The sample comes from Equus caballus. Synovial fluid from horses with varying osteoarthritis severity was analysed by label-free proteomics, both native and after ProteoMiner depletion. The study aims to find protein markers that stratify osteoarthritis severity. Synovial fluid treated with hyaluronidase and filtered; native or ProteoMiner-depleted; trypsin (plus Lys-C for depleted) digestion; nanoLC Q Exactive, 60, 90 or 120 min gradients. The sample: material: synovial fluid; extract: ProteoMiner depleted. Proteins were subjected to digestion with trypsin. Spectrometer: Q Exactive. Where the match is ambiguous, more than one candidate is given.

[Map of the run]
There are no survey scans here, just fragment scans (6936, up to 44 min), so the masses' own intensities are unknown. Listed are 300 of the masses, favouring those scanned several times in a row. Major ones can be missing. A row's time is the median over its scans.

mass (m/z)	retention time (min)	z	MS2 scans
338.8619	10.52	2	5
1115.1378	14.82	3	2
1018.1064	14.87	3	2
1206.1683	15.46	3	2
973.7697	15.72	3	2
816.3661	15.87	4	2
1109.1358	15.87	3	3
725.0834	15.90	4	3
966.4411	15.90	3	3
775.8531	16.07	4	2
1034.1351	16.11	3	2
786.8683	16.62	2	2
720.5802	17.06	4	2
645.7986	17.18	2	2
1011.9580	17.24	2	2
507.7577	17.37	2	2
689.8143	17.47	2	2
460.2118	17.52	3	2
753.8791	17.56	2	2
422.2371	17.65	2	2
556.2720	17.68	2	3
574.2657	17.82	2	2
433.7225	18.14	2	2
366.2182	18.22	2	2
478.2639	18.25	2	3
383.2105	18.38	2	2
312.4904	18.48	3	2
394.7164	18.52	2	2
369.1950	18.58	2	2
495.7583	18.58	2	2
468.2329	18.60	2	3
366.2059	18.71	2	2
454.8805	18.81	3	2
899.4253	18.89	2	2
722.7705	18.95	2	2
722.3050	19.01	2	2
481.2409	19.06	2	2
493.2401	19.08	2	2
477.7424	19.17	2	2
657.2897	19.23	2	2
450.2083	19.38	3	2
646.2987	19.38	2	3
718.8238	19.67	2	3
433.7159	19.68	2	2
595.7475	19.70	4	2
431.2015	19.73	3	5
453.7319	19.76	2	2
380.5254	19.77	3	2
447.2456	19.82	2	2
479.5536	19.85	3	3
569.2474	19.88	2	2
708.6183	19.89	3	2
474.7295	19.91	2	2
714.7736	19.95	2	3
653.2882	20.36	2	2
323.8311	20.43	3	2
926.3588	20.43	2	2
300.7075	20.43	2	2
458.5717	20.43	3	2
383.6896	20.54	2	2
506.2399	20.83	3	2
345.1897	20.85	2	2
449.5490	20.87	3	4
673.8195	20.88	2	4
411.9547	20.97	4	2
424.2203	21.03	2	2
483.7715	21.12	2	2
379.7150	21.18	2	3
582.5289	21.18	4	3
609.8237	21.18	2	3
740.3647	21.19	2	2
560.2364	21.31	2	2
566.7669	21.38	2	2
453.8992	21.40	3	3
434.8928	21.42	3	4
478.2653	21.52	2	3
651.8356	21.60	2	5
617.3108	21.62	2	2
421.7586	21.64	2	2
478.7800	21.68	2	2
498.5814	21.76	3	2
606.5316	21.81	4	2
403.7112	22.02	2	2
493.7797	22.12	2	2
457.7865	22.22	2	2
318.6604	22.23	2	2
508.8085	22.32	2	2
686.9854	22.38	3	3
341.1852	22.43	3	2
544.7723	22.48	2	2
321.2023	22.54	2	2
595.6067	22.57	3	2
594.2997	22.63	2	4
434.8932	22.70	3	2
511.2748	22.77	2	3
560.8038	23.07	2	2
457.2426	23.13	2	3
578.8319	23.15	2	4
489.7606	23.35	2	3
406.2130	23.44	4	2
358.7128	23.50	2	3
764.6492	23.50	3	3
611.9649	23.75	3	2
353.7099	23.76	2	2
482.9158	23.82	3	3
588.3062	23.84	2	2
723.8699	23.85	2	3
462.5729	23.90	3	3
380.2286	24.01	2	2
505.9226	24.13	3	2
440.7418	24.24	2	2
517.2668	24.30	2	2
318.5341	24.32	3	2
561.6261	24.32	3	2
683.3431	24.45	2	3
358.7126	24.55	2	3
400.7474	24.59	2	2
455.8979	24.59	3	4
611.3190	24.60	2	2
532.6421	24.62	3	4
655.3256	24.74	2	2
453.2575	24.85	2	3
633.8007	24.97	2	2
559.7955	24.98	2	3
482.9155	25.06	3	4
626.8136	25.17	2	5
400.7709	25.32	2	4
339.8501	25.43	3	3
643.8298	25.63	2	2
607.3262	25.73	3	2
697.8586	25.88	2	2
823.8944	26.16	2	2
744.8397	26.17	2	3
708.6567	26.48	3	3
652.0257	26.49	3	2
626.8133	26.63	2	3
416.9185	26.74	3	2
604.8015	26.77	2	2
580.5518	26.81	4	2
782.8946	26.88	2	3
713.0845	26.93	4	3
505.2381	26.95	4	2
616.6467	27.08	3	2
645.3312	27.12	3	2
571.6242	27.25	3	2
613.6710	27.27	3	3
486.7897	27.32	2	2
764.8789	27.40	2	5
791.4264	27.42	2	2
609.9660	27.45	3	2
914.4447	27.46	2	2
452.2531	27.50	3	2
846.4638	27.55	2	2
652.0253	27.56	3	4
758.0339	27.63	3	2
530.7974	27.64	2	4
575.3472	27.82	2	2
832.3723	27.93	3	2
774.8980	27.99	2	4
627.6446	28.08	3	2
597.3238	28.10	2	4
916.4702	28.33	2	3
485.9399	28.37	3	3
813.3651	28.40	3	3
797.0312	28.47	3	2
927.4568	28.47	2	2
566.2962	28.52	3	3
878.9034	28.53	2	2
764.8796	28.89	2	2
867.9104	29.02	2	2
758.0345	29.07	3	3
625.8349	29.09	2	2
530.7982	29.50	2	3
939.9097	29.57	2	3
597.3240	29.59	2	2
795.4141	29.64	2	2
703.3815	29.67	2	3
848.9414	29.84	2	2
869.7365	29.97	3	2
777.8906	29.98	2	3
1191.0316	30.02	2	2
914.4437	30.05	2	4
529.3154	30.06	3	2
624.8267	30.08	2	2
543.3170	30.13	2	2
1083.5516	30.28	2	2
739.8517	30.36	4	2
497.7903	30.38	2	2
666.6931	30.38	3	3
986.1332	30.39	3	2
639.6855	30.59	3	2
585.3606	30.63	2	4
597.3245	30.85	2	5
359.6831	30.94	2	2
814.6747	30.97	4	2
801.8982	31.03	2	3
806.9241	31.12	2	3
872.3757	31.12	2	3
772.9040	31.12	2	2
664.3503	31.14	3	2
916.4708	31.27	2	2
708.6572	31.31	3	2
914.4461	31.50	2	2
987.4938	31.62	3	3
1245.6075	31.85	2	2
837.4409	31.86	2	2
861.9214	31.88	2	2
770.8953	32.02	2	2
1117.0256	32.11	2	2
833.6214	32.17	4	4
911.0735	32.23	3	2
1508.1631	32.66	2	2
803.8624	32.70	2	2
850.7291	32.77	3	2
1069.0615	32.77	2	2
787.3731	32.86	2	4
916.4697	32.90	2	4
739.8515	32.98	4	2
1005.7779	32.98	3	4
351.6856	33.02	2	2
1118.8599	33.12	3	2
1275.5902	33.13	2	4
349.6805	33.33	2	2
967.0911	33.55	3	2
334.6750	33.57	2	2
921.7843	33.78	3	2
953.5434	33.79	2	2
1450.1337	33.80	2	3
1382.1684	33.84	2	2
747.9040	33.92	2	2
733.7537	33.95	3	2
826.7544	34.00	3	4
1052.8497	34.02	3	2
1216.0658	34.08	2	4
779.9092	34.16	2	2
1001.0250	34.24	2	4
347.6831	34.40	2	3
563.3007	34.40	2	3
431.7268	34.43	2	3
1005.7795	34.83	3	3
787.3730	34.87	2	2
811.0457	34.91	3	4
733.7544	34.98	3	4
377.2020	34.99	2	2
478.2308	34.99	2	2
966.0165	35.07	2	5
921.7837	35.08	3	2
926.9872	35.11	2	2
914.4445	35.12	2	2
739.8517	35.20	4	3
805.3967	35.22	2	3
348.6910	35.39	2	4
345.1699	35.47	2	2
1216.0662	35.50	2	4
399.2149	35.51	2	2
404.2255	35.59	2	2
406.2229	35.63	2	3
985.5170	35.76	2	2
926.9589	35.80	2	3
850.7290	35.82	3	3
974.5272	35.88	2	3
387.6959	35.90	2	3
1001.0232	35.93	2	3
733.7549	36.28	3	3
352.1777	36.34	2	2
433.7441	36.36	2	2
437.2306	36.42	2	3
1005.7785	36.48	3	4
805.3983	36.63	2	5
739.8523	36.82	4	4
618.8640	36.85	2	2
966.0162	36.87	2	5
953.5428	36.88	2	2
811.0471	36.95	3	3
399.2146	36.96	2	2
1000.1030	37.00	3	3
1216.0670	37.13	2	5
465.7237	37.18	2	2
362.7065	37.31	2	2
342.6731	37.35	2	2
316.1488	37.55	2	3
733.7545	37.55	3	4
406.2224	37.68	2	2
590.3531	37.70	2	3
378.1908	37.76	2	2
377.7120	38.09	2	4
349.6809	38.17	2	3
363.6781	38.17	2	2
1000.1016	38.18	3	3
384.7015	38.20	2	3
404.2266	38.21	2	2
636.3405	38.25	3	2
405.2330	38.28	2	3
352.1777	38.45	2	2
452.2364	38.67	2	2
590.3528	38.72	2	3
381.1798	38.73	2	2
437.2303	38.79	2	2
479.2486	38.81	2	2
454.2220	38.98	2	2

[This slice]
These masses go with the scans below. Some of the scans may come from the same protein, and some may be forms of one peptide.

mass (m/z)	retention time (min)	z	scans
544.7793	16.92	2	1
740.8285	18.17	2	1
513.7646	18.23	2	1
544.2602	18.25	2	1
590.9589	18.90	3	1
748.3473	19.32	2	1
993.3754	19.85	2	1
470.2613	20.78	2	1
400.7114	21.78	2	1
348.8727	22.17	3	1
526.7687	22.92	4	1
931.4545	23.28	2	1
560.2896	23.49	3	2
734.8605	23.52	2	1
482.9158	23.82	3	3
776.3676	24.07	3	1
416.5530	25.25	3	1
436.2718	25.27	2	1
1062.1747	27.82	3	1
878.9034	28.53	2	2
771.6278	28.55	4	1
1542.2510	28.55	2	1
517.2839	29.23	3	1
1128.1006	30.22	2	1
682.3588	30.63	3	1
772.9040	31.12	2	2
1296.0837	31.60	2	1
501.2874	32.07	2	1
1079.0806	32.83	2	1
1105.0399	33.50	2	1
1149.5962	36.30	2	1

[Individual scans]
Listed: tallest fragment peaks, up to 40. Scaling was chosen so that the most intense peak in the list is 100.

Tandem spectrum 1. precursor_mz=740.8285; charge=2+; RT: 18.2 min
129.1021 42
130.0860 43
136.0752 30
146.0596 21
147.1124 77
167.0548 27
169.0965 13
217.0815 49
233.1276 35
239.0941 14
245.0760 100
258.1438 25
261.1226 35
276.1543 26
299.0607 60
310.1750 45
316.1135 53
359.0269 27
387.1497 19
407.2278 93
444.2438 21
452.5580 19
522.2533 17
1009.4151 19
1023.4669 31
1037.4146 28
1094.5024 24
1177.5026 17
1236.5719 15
Candidate peptides:
* DEAAAGAEAAASPAEK and a sodium ion in place of a proton (+21.982 Da), position not fixed by the fragments | possible, 40%
Source protein: Myristoylated alanine-rich C-kinase substrate (MARCKS, A0A9L0R1A9), if the peptide is right
Ion assignments: y1-H2O (129.1021) | y1-NH3 (130.0860) | y1 (147.1124) | int. PA (169.0965) | a2 (217.0815) | b2 (245.0760) | y2-H2O (258.1438) | y2 (276.1543) | b3 (316.1135) | b4 (387.1497) | y4 (444.2438) | a12 (1009.4151) | y11 (1023.4669) | b12 (1037.4146) | y12 (1094.5024) | y14 (1236.5719)

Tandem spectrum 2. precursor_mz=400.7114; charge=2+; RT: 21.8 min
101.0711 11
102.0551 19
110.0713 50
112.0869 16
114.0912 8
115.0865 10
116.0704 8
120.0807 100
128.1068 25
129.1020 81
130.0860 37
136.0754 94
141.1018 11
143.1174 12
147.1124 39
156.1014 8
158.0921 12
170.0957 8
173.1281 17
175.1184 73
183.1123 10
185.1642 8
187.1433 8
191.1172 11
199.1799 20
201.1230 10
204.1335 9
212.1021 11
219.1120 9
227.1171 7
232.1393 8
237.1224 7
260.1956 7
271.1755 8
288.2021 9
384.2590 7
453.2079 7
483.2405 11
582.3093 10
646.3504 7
Candidate peptides:
* FAVNHGR | probable, 90%
Source protein: Fibronectin (FN1, Q28377)
Ion assignments: immonium H (110.0713) | immonium R-NH3 (112.0869) | immonium F (120.0807) | y1-NH3 (158.0921) | y1 (175.1184) | a2 (191.1172) | b2 (219.1120) | y2 (232.1393) | y4 (483.2405) | y5 (582.3093)

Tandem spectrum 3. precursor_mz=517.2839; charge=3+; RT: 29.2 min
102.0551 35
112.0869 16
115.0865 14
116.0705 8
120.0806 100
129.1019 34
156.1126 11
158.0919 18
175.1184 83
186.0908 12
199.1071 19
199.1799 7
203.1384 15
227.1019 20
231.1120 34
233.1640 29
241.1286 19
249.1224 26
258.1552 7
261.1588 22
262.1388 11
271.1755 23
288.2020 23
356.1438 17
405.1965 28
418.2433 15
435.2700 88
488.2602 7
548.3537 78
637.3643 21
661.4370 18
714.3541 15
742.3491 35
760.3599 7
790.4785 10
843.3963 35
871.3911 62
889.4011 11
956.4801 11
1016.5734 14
Candidate peptides:
* EFTRPEEIIFLR | confident, 99%
Source protein: Fibulin-1 (FBLN1, A0A3Q2GXX5)
Ion assignments: a1 (102.0551) | immonium R-NH3 (112.0869) | immonium F (120.0806) | y1-NH3 (158.0919) | y1 (175.1184) | int. PE-CO (199.1071) | int. PE (227.1019) | int. IF-CO (233.1640) | a2 (249.1224) | int. TR (258.1552) | int. IF (261.1588) | y2-NH3 (271.1755) | y2 (288.2020) | int. PEE (356.1438) | y3-NH3 (418.2433) | y3 (435.2700) | y4 (548.3537) | y10^2 (637.3643) | y5 (661.4370) | b6-H2O (742.3491) | b6 (760.3599) | y6 (790.4785) | b7-H2O (871.3911) | b7 (889.4011) | y8 (1016.5734)

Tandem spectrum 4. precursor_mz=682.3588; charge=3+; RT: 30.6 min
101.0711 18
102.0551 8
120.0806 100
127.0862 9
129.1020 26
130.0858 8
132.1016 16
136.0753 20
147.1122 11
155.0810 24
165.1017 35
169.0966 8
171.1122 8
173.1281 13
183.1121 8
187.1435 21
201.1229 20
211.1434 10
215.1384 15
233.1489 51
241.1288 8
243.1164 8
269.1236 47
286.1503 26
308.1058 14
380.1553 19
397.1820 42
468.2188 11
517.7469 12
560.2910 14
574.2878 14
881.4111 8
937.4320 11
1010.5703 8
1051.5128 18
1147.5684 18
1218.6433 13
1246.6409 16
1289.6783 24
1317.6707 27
Candidate peptides:
* FC[Carbamidomethyl]GTFRPAPLVAPGNQVTL | probable, 90%
Source protein: Procollagen C-endopeptidase enhancer (PCOLCE, F6WZ69)
Ion assignments: immonium Q (101.0711) | immonium F (120.0806) | y1 (132.1016) | y2-H2O (215.1384) | y2 (233.1489) | int. PGN (269.1236) | b2 (308.1058) | int. PGNQ (397.1820) | b9^2 (517.7469) | b10^2 (574.2878) | b8 (937.4320) | b10 (1147.5684) | a11 (1218.6433) | b11 (1246.6409) | a12 (1289.6783) | b12 (1317.6707)

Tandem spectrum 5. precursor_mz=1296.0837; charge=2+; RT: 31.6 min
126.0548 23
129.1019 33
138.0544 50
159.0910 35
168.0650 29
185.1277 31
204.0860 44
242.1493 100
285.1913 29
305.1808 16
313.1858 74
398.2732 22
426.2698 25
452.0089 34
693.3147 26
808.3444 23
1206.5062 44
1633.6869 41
Candidate peptides:
* ALGALVDSC[Carbamidomethyl]APGLC[Carbamidomethyl]PDWDSWDASK | probable, 90%
Source protein: Filamin A (FLNA, F7BH02)
Ion assignments: y1-H2O (129.1019) | immonium W (159.0910) | b2 (185.1277) | b3 (242.1493) | a4 (285.1913) | y3 (305.1808) | b4 (313.1858) | a5 (398.2732) | b5 (426.2698) | y6 (693.3147) | y7 (808.3444) | y10 (1206.5062) | y14 (1633.6869)

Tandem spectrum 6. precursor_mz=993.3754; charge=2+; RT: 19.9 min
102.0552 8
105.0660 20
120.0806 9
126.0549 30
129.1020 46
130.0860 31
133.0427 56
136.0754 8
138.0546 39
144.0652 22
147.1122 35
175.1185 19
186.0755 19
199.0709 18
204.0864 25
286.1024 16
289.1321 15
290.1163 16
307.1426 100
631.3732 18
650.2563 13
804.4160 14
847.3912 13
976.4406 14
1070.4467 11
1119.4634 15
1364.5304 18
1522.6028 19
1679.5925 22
Candidate peptides:
* ESSC[Carbamidomethyl]GTGYELTENNDC[Carbamidomethyl]K with a sodium ion in place of a proton (+21.982 Da) (unlocalised) | possible, 40%
Source protein: Fibulin-1 (FBLN1, A0A3Q2GXX5), if the peptide is right
Ion assignments: a1 (102.0552) | y1-H2O (129.1020) | y1-NH3 (130.0860) | immonium C(cam) (133.0427) | immonium Y (136.0754) | y1 (147.1122) | b2-H2O (199.0709) | b3-H2O (286.1024) | y2-H2O (289.1321) | y2-NH3 (290.1163) | y2 (307.1426) | y5 (650.2563) | y11 (1364.5304) | y13 (1522.6028) | b15 (1679.5925)

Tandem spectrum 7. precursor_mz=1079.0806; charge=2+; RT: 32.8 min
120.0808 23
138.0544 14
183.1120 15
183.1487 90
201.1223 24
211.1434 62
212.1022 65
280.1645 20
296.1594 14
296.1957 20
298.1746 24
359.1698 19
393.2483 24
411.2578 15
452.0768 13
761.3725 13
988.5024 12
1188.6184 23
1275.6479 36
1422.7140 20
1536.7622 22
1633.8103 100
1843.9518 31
Candidate peptides:
* ISLPLPNFSSLNLRETNLE | confident, 99%
Source protein: Vimentin (VIM, A0A3Q2HXD5)
Ion assignments: immonium F (120.0808) | b2-H2O (183.1120) | int. LP-CO (183.1487) | b2 (201.1223) | int. LP (211.1434) | int. PN (212.1022) | int. SLP-H2O (280.1645) | b3-H2O (296.1957) | int. SLP (298.1746) | int. PNF (359.1698) | b4-H2O (393.2483) | b4 (411.2578) | y6 (761.3725) | y8 (988.5024) | y10 (1188.6184) | y11 (1275.6479) | y12 (1422.7140) | y13 (1536.7622) | y14 (1633.8103) | y16 (1843.9518)

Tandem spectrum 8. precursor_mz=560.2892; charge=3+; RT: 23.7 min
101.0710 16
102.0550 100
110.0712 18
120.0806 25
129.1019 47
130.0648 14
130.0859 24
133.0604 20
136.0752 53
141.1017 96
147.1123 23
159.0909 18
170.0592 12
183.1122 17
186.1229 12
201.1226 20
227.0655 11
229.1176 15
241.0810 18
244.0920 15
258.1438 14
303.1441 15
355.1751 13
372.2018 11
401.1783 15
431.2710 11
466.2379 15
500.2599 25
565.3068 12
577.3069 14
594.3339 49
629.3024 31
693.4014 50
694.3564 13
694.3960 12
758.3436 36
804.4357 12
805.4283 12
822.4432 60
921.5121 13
Candidate peptides:
* [Carbamidomethyl]-KWQEEVEVYRQK | probable, 90%
Source protein: Apolipoprotein A-I (APOA1, A0A9L0RR06)
Ion assignments: immonium Q (101.0710) | immonium E (102.0550) | y1-H2O (129.1019) | y1-NH3 (130.0859) | immonium Y (136.0752) | y1 (147.1123) | immonium W (159.0909) | b1 (186.1229) | int. EV-CO (201.1226) | int. EV (229.1176) | y2-NH3 (258.1438) | b2-NH3 (355.1751) | b2 (372.2018) | y3 (431.2710) | b3 (500.2599) | y4-NH3 (577.3069) | y4 (594.3339) | b4 (629.3024) | y5 (693.4014) | b5 (758.3436) | y6-H2O (804.4357) | y6 (822.4432) | y7 (921.5121)

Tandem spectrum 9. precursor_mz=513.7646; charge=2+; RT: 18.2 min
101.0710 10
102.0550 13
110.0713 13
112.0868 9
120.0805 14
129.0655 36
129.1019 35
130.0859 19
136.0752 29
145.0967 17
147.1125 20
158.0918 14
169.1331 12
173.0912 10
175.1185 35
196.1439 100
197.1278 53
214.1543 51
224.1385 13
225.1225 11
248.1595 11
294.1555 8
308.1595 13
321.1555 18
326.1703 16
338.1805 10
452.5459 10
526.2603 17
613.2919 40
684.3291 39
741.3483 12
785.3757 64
Candidate peptides:
* QITASSTYR | confident, 99%
Source protein: Milk fat globule EGF and factor V/VIII domain containing (MFGE8, F7B0S3)
Ion assignments: a1 (101.0710) | immonium R-NH3 (112.0868) | immonium Y (136.0752) | int. TA-CO (145.0967) | y1-NH3 (158.0918) | int. TA (173.0912) | y1 (175.1185) | a2 (214.1543) | b2-H2O (224.1385) | b2-NH3 (225.1225) | y2-NH3 (321.1555) | b3-NH3 (326.1703) | y2 (338.1805) | y4 (526.2603) | y5 (613.2919) | y6 (684.3291) | y7 (785.3757)

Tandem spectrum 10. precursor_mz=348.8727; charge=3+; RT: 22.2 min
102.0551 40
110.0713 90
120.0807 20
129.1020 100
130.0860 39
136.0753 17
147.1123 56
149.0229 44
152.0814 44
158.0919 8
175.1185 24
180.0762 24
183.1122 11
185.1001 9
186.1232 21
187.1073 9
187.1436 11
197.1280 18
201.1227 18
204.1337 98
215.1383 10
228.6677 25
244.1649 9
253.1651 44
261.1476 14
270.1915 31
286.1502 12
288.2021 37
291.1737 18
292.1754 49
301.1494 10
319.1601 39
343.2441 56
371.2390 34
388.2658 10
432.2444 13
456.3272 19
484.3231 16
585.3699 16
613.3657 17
Candidate peptides:
* IRTIELDGK | confident, 99%
Source protein: small monomeric GTPase (RAB1A, A0A3Q2KRL5)
Ion assignments: immonium E (102.0551) | y1-H2O (129.1020) | y1-NH3 (130.0860) | y1 (147.1123) | b3^2 (186.1232) | y2-NH3 (187.1073) | int. TI-CO (187.1436) | int. TI-H2O (197.1280) | y2 (204.1337) | int. TI (215.1383) | b2-NH3 (253.1651) | b2 (270.1915) | y3-H2O (301.1494) | y3 (319.1601) | a3 (343.2441) | b3 (371.2390) | y4 (432.2444) | a4 (456.3272) | b4 (484.3231) | a5 (585.3699) | b5 (613.3657)

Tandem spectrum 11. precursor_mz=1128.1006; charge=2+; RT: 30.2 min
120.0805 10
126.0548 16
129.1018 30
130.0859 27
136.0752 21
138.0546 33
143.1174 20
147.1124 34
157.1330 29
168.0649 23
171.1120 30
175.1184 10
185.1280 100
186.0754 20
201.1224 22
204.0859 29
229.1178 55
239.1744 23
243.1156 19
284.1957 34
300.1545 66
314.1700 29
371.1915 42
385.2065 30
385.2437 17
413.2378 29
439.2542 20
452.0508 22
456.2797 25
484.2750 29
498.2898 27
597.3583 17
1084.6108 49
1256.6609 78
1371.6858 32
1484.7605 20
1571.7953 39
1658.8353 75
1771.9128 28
Candidate peptides:
* LAVEALSSLDGDLTGRYYALK | confident, 99%
Source protein: Creatine kinase B-type (CKB, A0A9L0S9S1)
Ion assignments: y1-H2O (129.1018) | y1-NH3 (130.0859) | immonium Y (136.0752) | int. AV-CO (143.1174) | y1 (147.1124) | a2 (157.1330) | int. AV (171.1120) | b2 (185.1280) | int. LS (201.1224) | int. VE (229.1178) | b3 (284.1957) | int. AVE (300.1545) | int. EAL (314.1700) | int. AVEA (371.1915) | a4 (385.2437) | b4 (413.2378) | a5 (456.2797) | b5 (484.2750) | b6 (597.3583) | y9 (1084.6108) | y11 (1256.6609) | y12 (1371.6858) | y13 (1484.7605) | y14 (1571.7953) | y15 (1658.8353) | y16 (1771.9128)

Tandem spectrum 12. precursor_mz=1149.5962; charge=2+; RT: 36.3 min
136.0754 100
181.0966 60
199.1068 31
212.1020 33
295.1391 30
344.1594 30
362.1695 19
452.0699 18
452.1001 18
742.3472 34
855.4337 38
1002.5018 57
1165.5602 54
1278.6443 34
Candidate peptides:
* LEAYQHLFYLLQTNPTYLA | probable, 90%
Source protein: Ras GTPase-activating-like protein IQGAP1 (IQGAP1, A0A3Q2HXB2)
Ion assignments: immonium Y (136.0754) | int. PT-H2O (181.0966) | int. PT (199.1068) | int. NP (212.1020) | int. PTY-H2O (344.1594) | int. PTY (362.1695) | b6 (742.3472) | b7 (855.4337) | b8 (1002.5018) | b9 (1165.5602) | b10 (1278.6443)

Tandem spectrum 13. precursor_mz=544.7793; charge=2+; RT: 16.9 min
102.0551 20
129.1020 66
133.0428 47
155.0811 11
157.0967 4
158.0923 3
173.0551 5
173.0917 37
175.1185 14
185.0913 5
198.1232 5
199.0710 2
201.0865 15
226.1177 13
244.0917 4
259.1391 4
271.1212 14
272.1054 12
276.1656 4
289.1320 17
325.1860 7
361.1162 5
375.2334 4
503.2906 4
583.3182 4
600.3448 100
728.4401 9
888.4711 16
Candidate peptides:
* AEC[Carbamidomethyl]KPQVTR | confident, 99%
Source protein: Vitronectin (VTN, F6V881)
Ion assignments: immonium E (102.0551) | immonium C(cam) (133.0428) | y1-NH3 (158.0923) | a2 (173.0917) | y1 (175.1185) | int. PQ-CO (198.1232) | b2 (201.0865) | int. PQ (226.1177) | y2-NH3 (259.1391) | y2 (276.1656) | int. C[Carbamidomethyl]K (289.1320) | int. PQV (325.1860) | b3 (361.1162) | y3 (375.2334) | y4 (503.2906) | y5-NH3 (583.3182) | y5 (600.3448) | y6 (728.4401) | y7 (888.4711)

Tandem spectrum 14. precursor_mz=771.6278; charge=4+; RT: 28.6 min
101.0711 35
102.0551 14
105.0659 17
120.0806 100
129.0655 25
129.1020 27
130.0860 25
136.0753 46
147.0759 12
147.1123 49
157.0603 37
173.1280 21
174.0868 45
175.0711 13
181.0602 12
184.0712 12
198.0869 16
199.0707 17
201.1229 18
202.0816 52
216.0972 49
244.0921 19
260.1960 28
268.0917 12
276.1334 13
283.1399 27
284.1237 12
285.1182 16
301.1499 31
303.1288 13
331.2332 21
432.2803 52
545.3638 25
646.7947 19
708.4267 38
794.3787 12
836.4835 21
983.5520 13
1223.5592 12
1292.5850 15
Candidate peptides:
* NSVNELSHNVESISQSSSSNFQYITALK | probable, 90%
Source protein: Fibrinogen beta chain (FGB, F6PH38)
Ion assignments: immonium Q (101.0711) | immonium E (102.0551) | immonium F (120.0806) | y1-H2O (129.1020) | y1-NH3 (130.0860) | immonium Y (136.0753) | int. SS-CO (147.0759) | y1 (147.1123) | int. SS-H2O (157.0603) | int. LS-CO (173.1280) | a2 (174.0868) | int. SS (175.0711) | b2-H2O (184.0712) | int. SQ-H2O (198.0869) | int. LS (201.1229) | b2 (202.0816) | int. SQ (216.0972) | int. NE (244.0921) | y2 (260.1960) | int. FQ (276.1334) | b3-H2O (283.1399) | b3-NH3 (284.1237) | int. SQS-H2O (285.1182) | b3 (301.1499) | int. SQS (303.1288) | y3 (331.2332) | y4 (432.2803) | y5 (545.3638) | b12-H2O^2 (646.7947) | y6 (708.4267) | y7 (836.4835) | y8 (983.5520) | b11 (1223.5592) | b12-H2O (1292.5850)

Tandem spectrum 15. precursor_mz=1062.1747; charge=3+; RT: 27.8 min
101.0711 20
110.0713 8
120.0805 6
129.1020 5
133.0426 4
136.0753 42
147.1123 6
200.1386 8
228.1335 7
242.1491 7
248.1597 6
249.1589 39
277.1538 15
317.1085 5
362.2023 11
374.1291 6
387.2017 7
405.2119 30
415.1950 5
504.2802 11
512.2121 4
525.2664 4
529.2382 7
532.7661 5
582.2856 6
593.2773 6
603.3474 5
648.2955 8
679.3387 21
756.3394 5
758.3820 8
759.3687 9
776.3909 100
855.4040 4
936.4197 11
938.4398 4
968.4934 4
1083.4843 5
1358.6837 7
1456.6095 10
Candidate peptides:
* YIQVVYLHNNNISAVGSNDFC[Carbamidomethyl]PPGYNTK | confident, 99%
Source protein: Decorin (DCN, O46542)
Ion assignments: immonium Q (101.0711) | immonium H (110.0713) | immonium F (120.0805) | y1-H2O (129.1020) | immonium C(cam) (133.0426) | immonium Y (136.0753) | y1 (147.1123) | int. QV-CO (200.1386) | int. QV (228.1335) | int. IQ (242.1491) | y2 (248.1597) | a2 (249.1589) | b2 (277.1538) | int. SND (317.1085) | y3 (362.2023) | int. GSND (374.1291) | b3-H2O (387.2017) | b3 (405.2119) | int. PPGY (415.1950) | b4 (504.2802) | y4 (525.2664) | int. PPGYN (529.2382) | y5 (582.2856) | b5 (603.3474) | y6 (679.3387) | y7-H2O (758.3820) | y7-NH3 (759.3687) | y7 (776.3909) | y8 (936.4197) | y9 (1083.4843) | b11 (1358.6837) | y13 (1456.6095)

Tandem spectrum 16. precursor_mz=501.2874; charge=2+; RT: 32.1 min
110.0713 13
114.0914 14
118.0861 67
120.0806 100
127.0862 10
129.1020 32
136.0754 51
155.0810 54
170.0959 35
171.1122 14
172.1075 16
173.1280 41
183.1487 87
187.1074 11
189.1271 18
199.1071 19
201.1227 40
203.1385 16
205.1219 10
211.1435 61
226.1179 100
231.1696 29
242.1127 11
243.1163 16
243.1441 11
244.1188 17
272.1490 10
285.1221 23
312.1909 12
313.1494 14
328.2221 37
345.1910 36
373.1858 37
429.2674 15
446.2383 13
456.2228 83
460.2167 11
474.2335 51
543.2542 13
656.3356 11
Candidate peptides:
* ISPGAFTPLV | confident, 99%
Source protein: Decorin (DCN, O46542)
Ion assignments: y1 (118.0861) | immonium F (120.0806) | a2 (173.1280) | b2 (201.1227) | int. PGA (226.1179) | y2 (231.1696) | int. SPG (242.1127) | int. TPL (312.1909) | int. SPGA (313.1494) | y3 (328.2221) | int. PGAF (373.1858) | y4 (429.2674) | int. PGAFT (474.2335) | b7-H2O (656.3356)

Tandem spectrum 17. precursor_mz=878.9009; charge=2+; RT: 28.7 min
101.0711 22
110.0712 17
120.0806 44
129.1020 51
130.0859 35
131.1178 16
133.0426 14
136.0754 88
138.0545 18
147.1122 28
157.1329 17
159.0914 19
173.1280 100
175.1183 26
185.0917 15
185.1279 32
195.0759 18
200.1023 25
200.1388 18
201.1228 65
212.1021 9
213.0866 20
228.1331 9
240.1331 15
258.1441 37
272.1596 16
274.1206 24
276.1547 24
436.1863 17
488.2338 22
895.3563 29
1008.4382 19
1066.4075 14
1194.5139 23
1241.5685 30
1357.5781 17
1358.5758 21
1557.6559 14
Candidate peptides:
* SIAQYWLGC[Carbamidomethyl]PAPDEK, carrying a sodium ion in place of a proton (+21.982 Da) at an undetermined site | probable, 90%
Source protein: Vitronectin (VTN, F6V881)
Ion assignments: immonium Q (101.0711) | y1-H2O (129.1020) | y1-NH3 (130.0859) | immonium C(cam) (133.0426) | immonium Y (136.0754) | y1 (147.1122) | int. IA-CO (157.1329) | immonium W (159.0914) | a2 (173.1280) | int. IA (185.1279) | int. AQ (200.1023) | b2 (201.1228) | y2-H2O (258.1441) | b3 (272.1596) | y2 (276.1547) | y8 (895.3563) | y9 (1008.4382) | y10 (1194.5139) | y11 (1357.5781) | y11+i (1358.5758)

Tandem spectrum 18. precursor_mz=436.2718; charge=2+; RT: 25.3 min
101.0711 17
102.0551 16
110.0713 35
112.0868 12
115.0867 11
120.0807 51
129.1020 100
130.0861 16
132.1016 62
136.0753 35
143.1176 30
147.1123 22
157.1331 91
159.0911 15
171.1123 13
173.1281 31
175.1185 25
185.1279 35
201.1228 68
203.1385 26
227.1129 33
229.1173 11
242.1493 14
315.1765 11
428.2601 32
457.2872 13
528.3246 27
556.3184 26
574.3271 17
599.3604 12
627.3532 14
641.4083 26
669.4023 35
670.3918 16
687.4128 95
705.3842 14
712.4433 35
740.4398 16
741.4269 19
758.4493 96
Candidate peptides:
* LASRLQAL | confident, 98%
Source protein: Apolipoprotein A-I (APOA1, A0A9L0RR06)
Ion assignments: immonium Q (101.0711) | immonium R-NH3 (112.0868) | y1 (132.1016) | a2 (157.1331) | b2 (185.1279) | y2 (203.1385) | int. LQ (242.1493) | int. ASR (315.1765) | b4 (428.2601) | a6 (641.4083) | b6 (669.4023) | y6-NH3 (670.3918) | y6 (687.4128) | a7 (712.4433) | b7 (740.4398) | y7-NH3 (741.4269) | y7 (758.4493)

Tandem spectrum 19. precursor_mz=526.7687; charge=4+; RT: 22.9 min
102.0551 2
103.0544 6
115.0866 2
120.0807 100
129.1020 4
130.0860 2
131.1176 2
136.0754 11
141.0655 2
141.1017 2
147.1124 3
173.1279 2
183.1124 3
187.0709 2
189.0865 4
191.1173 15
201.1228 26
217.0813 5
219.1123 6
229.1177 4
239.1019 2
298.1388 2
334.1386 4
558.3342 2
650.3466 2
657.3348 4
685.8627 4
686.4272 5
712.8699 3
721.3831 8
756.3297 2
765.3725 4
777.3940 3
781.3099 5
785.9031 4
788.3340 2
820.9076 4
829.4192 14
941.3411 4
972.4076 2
Candidate peptides:
* FADLSEAANRNNDALRQAK | confident, 99%
Source protein: Vimentin (VIM, A0A3Q2HXD5)
Ion assignments: immonium E (102.0551) | immonium F (120.0807) | y1-H2O (129.1020) | y1-NH3 (130.0860) | y1 (147.1124) | int. AD (187.0709) | int. SE-CO (189.0865) | a2 (191.1173) | y2-NH3 (201.1228) | int. SE (217.0813) | b2 (219.1123) | int. DL (229.1177) | b3 (334.1386) | y11^2 (650.3466) | y12^2 (685.8627) | y6 (686.4272) | y13-NH3^2 (712.8699) | y13^2 (721.3831) | y14-NH3^2 (777.3940) | y14^2 (785.9031) | y15-NH3^2 (820.9076) | y15^2 (829.4192)

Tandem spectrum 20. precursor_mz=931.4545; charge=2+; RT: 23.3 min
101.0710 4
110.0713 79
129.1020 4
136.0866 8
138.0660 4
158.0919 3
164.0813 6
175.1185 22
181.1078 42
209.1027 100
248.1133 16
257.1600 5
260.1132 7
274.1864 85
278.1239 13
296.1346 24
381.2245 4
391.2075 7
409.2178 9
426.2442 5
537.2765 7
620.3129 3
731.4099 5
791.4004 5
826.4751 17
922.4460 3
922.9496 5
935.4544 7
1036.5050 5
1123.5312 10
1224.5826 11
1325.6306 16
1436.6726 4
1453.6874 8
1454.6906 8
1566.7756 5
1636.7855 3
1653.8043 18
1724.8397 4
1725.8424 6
Candidate peptides:
* HASLQTTSTGSGPFTDVR | confident, 99%
Source protein: Fibronectin (FN1, Q28377)
Ion assignments: immonium Q (101.0710) | immonium H (110.0713) | y1-NH3 (158.0919) | y1 (175.1185) | a2 (181.1078) | b2 (209.1027) | y2-NH3 (257.1600) | y2 (274.1864) | b3-H2O (278.1239) | b3 (296.1346) | a4 (381.2245) | b4-H2O (391.2075) | b4 (409.2178) | b5 (537.2765) | b6-H2O (620.3129) | y7 (791.4004) | precursor-H2O^2 (922.4460) | precursor-H2O^2+i (922.9496) | y9 (935.4544) | y10 (1036.5050) | y11 (1123.5312) | y12 (1224.5826) | y13 (1325.6306) | y14-NH3 (1436.6726) | y14 (1453.6874) | y14+i (1454.6906) | y15 (1566.7756) | y16-NH3 (1636.7855) | y16 (1653.8043) | y17 (1724.8397) | y17+i (1725.8424)

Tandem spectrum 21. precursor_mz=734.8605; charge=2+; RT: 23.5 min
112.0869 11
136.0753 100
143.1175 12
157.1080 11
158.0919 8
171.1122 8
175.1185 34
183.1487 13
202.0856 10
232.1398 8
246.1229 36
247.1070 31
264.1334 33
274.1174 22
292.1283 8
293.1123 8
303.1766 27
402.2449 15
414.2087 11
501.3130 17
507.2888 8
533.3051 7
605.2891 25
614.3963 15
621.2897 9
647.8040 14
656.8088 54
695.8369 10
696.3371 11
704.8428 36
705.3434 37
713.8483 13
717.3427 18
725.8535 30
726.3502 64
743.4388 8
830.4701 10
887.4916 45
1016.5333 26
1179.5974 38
Candidate peptides:
* VAPLSDEFREGAR plus a sodium ion in place of a proton (+21.982 Da), site not determined | possible, 40%
Source protein: Apolipoprotein A-I (APOA1, A0A3Q2KK07), if the peptide is right
Ion assignments: immonium R-NH3 (112.0869) | a2 (143.1175) | y1-H2O (157.1080) | y1-NH3 (158.0919) | b2 (171.1122) | y1 (175.1185) | y3 (303.1766) | y4-H2O (414.2087) | b6 (605.2891) | b12^2 (647.8040) | precursor-H2O^2 (725.8535) | precursor-NH3^2 (726.3502)

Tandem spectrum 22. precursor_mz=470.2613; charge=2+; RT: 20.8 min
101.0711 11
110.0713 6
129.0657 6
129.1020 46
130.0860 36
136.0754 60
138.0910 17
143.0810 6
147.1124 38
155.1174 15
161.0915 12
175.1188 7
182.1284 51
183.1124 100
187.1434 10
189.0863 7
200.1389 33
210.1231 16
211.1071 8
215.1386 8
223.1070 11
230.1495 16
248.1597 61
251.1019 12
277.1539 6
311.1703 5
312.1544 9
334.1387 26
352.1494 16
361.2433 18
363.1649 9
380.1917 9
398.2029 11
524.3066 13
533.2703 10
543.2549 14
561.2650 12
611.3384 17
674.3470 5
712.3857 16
Candidate peptides:
* QVTSYLTK | confident, 99%
Source protein: Cytosolic non-specific dipeptidase (CNDP2, F7B5P1)
Ion assignments: a1 (101.0711) | y1-H2O (129.1020) | y1-NH3 (130.0860) | immonium Y (136.0754) | y1 (147.1124) | int. TS-CO (161.0915) | int. LT-CO (187.1434) | int. TS (189.0863) | a2 (200.1389) | b2-H2O (210.1231) | b2-NH3 (211.1071) | int. LT (215.1386) | int. SY-CO (223.1070) | y2-H2O (230.1495) | y2 (248.1597) | int. SY (251.1019) | int. YL (277.1539) | b3-H2O (311.1703) | b3-NH3 (312.1544) | int. TSY-H2O (334.1387) | int. TSY (352.1494) | y3 (361.2433) | b4-H2O (398.2029) | y4 (524.3066) | b5-H2O (561.2650) | y5 (611.3384) | b6-H2O (674.3470) | y6 (712.3857)

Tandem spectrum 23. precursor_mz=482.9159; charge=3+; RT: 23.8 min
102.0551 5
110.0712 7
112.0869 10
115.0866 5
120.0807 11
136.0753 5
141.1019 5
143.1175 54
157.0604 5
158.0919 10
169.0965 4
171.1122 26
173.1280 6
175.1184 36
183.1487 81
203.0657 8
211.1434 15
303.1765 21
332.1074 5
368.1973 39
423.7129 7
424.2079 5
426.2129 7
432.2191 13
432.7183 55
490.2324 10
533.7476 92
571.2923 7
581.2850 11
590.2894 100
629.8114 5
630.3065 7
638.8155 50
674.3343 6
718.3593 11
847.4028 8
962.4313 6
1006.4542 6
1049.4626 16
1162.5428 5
Candidate peptides:
* VAPLSDEFREGAR | confident, 99%
Source protein: Apolipoprotein A-I (APOA1, A0A3Q2KK07)
Ion assignments: immonium E (102.0551) | immonium R-NH3 (112.0869) | immonium F (120.0807) | int. AP-CO (141.1019) | a2 (143.1175) | y1-NH3 (158.0919) | int. AP (169.0965) | b2 (171.1122) | y1 (175.1184) | int. PL-CO (183.1487) | int. SD (203.0657) | int. PL (211.1434) | y3 (303.1765) | int. SDE (332.1074) | y6^2 (368.1973) | y7-H2O^2 (423.7129) | y7-NH3^2 (424.2079) | y11^3 (426.2129) | y4 (432.2191) | y7^2 (432.7183) | y8^2 (490.2324) | y9^2 (533.7476) | y5-NH3 (571.2923) | y10-H2O^2 (581.2850) | y10^2 (590.2894) | y11-H2O^2 (629.8114) | y11-NH3^2 (630.3065) | y11^2 (638.8155) | y12^2 (674.3343) | y6-NH3 (718.3593) | y7-NH3 (847.4028) | y8-NH3 (962.4313) | y9-NH3 (1049.4626) | y10-NH3 (1162.5428)

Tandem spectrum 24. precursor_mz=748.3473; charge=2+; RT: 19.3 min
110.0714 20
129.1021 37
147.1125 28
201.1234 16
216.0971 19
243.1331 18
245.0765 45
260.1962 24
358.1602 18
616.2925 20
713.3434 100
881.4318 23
Candidate peptides:
* EDLEQPAPPQEDK | confident, 99%
Source protein: Gamma-synuclein (SNCG, A0A9L0RMF5)
Ion assignments: y1-H2O (129.1021) | y1 (147.1125) | int. LE (243.1331) | b2 (245.0765) | b3 (358.1602) | y5 (616.2925) | y6 (713.3434) | y8 (881.4318)

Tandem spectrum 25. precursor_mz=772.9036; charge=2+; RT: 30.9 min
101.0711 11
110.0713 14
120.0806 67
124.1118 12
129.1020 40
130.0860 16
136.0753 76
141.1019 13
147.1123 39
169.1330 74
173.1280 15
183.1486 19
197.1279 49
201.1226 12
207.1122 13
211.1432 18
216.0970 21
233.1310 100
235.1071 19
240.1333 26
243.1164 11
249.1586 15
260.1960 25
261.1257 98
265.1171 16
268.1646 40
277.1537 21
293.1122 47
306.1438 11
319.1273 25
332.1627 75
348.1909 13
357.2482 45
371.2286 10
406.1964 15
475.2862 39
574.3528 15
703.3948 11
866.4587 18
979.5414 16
Candidate peptides:
* M[Oxidation]LAAYLYEVSQLK | confident, 99%
Source protein: Cytosolic non-specific dipeptidase (CNDP2, F7B5P1)
Ion assignments: immonium Q (101.0711) | y1-H2O (129.1020) | y1-NH3 (130.0860) | immonium Y (136.0753) | y1 (147.1123) | b2-CH4SO (197.1279) | int. AY-CO (207.1122) | int. SQ (216.0970) | a2 (233.1310) | int. AY (235.1071) | b2-H2O (243.1164) | int. YL-CO (249.1586) | y2 (260.1960) | b2 (261.1257) | int. YE-CO (265.1171) | b3-CH4SO (268.1646) | int. YL (277.1537) | int. YE (293.1122) | int. AAY (306.1438) | b3 (332.1627) | int. AYL (348.1909) | y3-NH3 (371.2286) | int. LYE (406.1964) | y4 (475.2862) | y5 (574.3528) | y6 (703.3948) | y7 (866.4587) | y8 (979.5414)

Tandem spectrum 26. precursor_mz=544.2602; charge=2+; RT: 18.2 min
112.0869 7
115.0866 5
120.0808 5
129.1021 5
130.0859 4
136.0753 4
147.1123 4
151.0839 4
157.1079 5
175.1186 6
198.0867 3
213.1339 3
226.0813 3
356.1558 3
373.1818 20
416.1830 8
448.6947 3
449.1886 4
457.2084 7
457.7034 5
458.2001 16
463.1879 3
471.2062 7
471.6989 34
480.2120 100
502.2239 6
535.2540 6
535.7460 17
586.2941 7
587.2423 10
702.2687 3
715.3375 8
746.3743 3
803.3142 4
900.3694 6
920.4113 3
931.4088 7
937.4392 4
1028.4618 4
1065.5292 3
Candidate peptides: unassigned

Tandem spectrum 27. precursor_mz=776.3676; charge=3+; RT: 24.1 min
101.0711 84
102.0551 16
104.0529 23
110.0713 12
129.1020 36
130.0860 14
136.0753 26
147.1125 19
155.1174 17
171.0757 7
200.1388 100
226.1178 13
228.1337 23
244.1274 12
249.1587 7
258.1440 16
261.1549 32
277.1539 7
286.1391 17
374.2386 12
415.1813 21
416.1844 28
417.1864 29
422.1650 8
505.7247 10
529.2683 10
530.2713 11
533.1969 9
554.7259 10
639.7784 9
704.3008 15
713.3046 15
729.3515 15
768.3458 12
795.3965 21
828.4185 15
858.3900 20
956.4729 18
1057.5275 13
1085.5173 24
Candidate peptides:
* [Carbamidomethyl]-AVSDRELQEMSTQGSNYINK | unlikely, 35%
Source protein: Clusterin (CLU, Q29482), if the peptide is right
Ion assignments: a1 (101.0711) | immonium E (102.0551) | immonium M (104.0529) | y1-H2O (129.1020) | y1-NH3 (130.0860) | immonium Y (136.0753) | y1 (147.1125) | a2 (200.1388) | b2 (228.1337) | y2-NH3 (244.1274) | int. YI-CO (249.1587) | y2 (261.1549) | int. YI (277.1539) | y3 (374.2386) | int. GSNY (422.1650) | y7 (795.3965) | b7 (828.4185) | b8 (956.4729) | a9 (1057.5275) | b9 (1085.5173)

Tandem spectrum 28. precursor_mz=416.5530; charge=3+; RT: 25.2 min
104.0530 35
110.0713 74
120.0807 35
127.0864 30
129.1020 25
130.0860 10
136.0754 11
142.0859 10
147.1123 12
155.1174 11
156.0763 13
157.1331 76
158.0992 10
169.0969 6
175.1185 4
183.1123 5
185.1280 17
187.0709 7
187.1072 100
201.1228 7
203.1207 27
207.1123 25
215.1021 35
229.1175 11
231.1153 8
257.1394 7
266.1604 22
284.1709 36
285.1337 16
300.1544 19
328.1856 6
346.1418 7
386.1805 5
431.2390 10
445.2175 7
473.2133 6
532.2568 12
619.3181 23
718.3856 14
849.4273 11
Candidate peptides:
* ALDVMVSTFHK | confident, 99%
Source protein: Protein S100 (S100A4, F6UF75)
Ion assignments: immonium M (104.0530) | immonium H (110.0713) | immonium F (120.0807) | y1-H2O (129.1020) | y1-NH3 (130.0860) | y1 (147.1123) | a2 (157.1331) | int. VS-H2O (169.0969) | b2 (185.1280) | int. VS (187.1072) | int. LD-CO (201.1228) | int. VM-CO (203.1207) | int. DV (215.1021) | int. LD (229.1175) | int. VM (231.1153) | int. FH-CO (257.1394) | y2-H2O (266.1604) | y2 (284.1709) | int. FH (285.1337) | b3 (300.1544) | int. LDV (328.1856) | int. DVM (346.1418) | int. TFH (386.1805) | y3 (431.2390) | int. STFH (473.2133) | y5 (619.3181) | y6 (718.3856) | y7 (849.4273)

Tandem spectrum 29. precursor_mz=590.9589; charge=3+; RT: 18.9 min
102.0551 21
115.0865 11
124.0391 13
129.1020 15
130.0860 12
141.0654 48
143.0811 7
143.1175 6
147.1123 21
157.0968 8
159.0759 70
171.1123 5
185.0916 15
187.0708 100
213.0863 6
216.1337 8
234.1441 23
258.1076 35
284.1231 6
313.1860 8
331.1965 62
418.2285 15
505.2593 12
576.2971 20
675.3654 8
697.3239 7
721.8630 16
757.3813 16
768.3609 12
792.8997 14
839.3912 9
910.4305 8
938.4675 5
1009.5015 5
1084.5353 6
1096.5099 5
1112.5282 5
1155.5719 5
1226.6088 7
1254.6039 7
Candidate peptides:
* GEAAGERPGEAAVASSPSK | confident, 99%
Source protein: Myristoylated alanine-rich C-kinase substrate (MARCKS, A0A9L0R1A9)
Ion assignments: immonium E (102.0551) | int. AA-CO (115.0865) | y1-H2O (129.1020) | y1-NH3 (130.0860) | int. AA (143.0811) | int. AV-CO (143.1175) | y1 (147.1123) | y3-H2O^2 (157.0968) | a2 (159.0759) | int. AV (171.1123) | int. SP (185.0916) | b2 (187.0708) | y2-H2O (216.1337) | y2 (234.1441) | b3 (258.1076) | int. PGE (284.1231) | y3-H2O (313.1860) | y3 (331.1965) | y4 (418.2285) | y5 (505.2593) | y6 (576.2971) | y7 (675.3654) | y15^2 (721.8630) | y16^2 (757.3813) | b8 (768.3609) | y17^2 (792.8997)

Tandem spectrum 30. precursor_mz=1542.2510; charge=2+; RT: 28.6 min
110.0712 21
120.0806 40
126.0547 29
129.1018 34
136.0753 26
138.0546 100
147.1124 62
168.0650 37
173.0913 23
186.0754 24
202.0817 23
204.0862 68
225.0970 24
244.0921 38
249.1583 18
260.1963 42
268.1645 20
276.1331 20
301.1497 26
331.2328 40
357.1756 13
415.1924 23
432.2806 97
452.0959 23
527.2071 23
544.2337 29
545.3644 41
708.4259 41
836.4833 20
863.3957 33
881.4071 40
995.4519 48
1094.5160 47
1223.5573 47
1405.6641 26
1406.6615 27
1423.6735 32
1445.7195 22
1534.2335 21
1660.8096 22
Same neutral mass as scan 14, in a different charge state and at about the same time. Recurring here: that scan's b11, y1, y2, y3, y4, y5, y6 and y7.
Candidate peptides:
* NSVNELSHNVESISQSSSSNFQYITALK | confident, 99%
Source protein: Fibrinogen beta chain (FGB, F6PH38)
Ion assignments: immonium H (110.0712) | immonium F (120.0806) | y1-H2O (129.1018) | immonium Y (136.0753) | y1 (147.1124) | int. TA (173.0913) | b2 (202.0817) | int. SH (225.0970) | int. NE (244.0921) | y2 (260.1963) | int. FQ (276.1331) | b3 (301.1497) | y3 (331.2328) | int. NEL (357.1756) | b4 (415.1924) | y4 (432.2806) | b5-NH3 (527.2071) | b5 (544.2337) | y5 (545.3644) | y6 (708.4259) | y7 (836.4833) | b16^2 (863.3957) | b8 (881.4071) | b9 (995.4519) | b10 (1094.5160) | b11 (1223.5573) | b13-H2O (1405.6641) | b13-NH3 (1406.6615) | b13 (1423.6735) | y13 (1445.7195) | y15 (1660.8096)

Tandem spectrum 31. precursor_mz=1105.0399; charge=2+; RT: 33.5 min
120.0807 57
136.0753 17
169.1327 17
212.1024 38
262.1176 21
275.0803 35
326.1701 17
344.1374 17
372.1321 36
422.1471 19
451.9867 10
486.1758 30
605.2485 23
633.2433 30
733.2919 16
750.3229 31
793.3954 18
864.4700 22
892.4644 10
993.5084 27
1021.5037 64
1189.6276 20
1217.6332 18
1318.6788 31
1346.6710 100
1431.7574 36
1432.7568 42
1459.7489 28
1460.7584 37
Candidate peptides:
* FNVFREVEPVELPNC[Carbamidomethyl]NFV | probable, 90%
Source protein: Paraoxonase (PON1, A0A9L0T0M3)
Ion assignments: immonium F (120.0807) | int. PN (212.1024) | b2 (262.1176) | int. NC[Carbamidomethyl] (275.0803) | int. VEP (326.1701) | int. PNC[Carbamidomethyl] (372.1321) | int. C[Carbamidomethyl]NF (422.1471) | int. PNC[Carbamidomethyl]N (486.1758) | int. PNC[Carbamidomethyl]NF (633.2433) | y6-NH3 (733.2919) | y6 (750.3229) | b6 (793.3954) | a7 (864.4700) | b7 (892.4644) | a8 (993.5084) | b8 (1021.5037) | a10 (1189.6276) | b10 (1217.6332) | a11 (1318.6788) | b11 (1346.6710) | a12 (1431.7574) | a12+i (1432.7568) | b12 (1459.7489) | b12+i (1460.7584)

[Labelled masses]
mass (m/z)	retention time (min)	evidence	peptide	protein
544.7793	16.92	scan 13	AEC[Carbamidomethyl]KPQVTR	VTN
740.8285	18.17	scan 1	DEAAAGAEAAASPAEK, carrying a sodium ion in place of a proton (+21.982 Da) at an undetermined site (only a guess)	MARCKS, if the peptide is right
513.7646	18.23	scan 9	QITASSTYR	MFGE8
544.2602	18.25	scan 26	unassigned	-
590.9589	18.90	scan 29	GEAAGERPGEAAVASSPSK	MARCKS
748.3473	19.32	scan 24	EDLEQPAPPQEDK	SNCG
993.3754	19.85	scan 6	ESSC[Carbamidomethyl]GTGYELTENNDC[Carbamidomethyl]K, carrying a sodium ion in place of a proton (+21.982 Da) at an undetermined site (only a guess)	FBLN1, if the peptide is right
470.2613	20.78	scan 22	QVTSYLTK	CNDP2
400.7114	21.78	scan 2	FAVNHGR	FN1
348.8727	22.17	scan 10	IRTIELDGK	RAB1A
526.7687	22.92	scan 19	FADLSEAANRNNDALRQAK	VIM
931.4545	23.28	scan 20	HASLQTTSTGSGPFTDVR	FN1
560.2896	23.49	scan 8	[Carbamidomethyl]-KWQEEVEVYRQK	APOA1
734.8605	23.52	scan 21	VAPLSDEFREGAR with a sodium ion in place of a proton (+21.982 Da) (unlocalised) (only a guess)	APOA1, if the peptide is right
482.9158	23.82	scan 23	VAPLSDEFREGAR	APOA1
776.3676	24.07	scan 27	[Carbamidomethyl]-AVSDRELQEMSTQGSNYINK (only a guess)	CLU, if the peptide is right
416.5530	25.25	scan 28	ALDVMVSTFHK	S100A4
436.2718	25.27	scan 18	LASRLQAL	APOA1
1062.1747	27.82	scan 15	YIQVVYLHNNNISAVGSNDFC[Carbamidomethyl]PPGYNTK	DCN
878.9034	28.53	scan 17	SIAQYWLGC[Carbamidomethyl]PAPDEK + a sodium ion in place of a proton (+21.982 Da) (site open)	VTN
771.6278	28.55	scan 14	NSVNELSHNVESISQSSSSNFQYITALK	FGB
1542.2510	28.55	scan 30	NSVNELSHNVESISQSSSSNFQYITALK	FGB
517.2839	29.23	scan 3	EFTRPEEIIFLR	FBLN1
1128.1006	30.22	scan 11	LAVEALSSLDGDLTGRYYALK	CKB
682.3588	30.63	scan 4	FC[Carbamidomethyl]GTFRPAPLVAPGNQVTL	PCOLCE
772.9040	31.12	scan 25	M[Oxidation]LAAYLYEVSQLK	CNDP2
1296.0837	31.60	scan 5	ALGALVDSC[Carbamidomethyl]APGLC[Carbamidomethyl]PDWDSWDASK	FLNA
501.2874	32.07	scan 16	ISPGAFTPLV	DCN
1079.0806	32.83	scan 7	ISLPLPNFSSLNLRETNLE	VIM
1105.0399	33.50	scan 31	FNVFREVEPVELPNC[Carbamidomethyl]NFV	PON1
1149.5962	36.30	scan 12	LEAYQHLFYLLQTNPTYLA	IQGAP1

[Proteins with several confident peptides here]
- Scans 2 and 20: 2 peptides of Fibronectin (FN1, Q28377). These scans cover residues 273-290 and 978-984 of its 2477 residues.
- Scans 7 and 19: 2 peptides of Vimentin (VIM, A0A3Q2HXD5). These scans cover residues 286-304 and 402-420 of its 457 residues.
- Scans 8 and 18: 2 peptides of Apolipoprotein A-I (APOA1, A0A9L0RR06). These scans cover residues 130-141 and 182-189 of its 251 residues.
- Scans 13 and 17: 2 peptides of Vitronectin (VTN, F6V881). These scans cover residues 56-64 and 471-485 of its 485 residues.
- Scans 15 and 16: 2 peptides of Decorin (DCN, O46542). These scans cover residues 121-130 and 294-321 of its 360 residues.
- Scans 22 and 25: 2 peptides of Cytosolic non-specific dipeptidase (CNDP2, F7B5P1). These scans cover residues 356-363 and 462-474 of its 475 residues.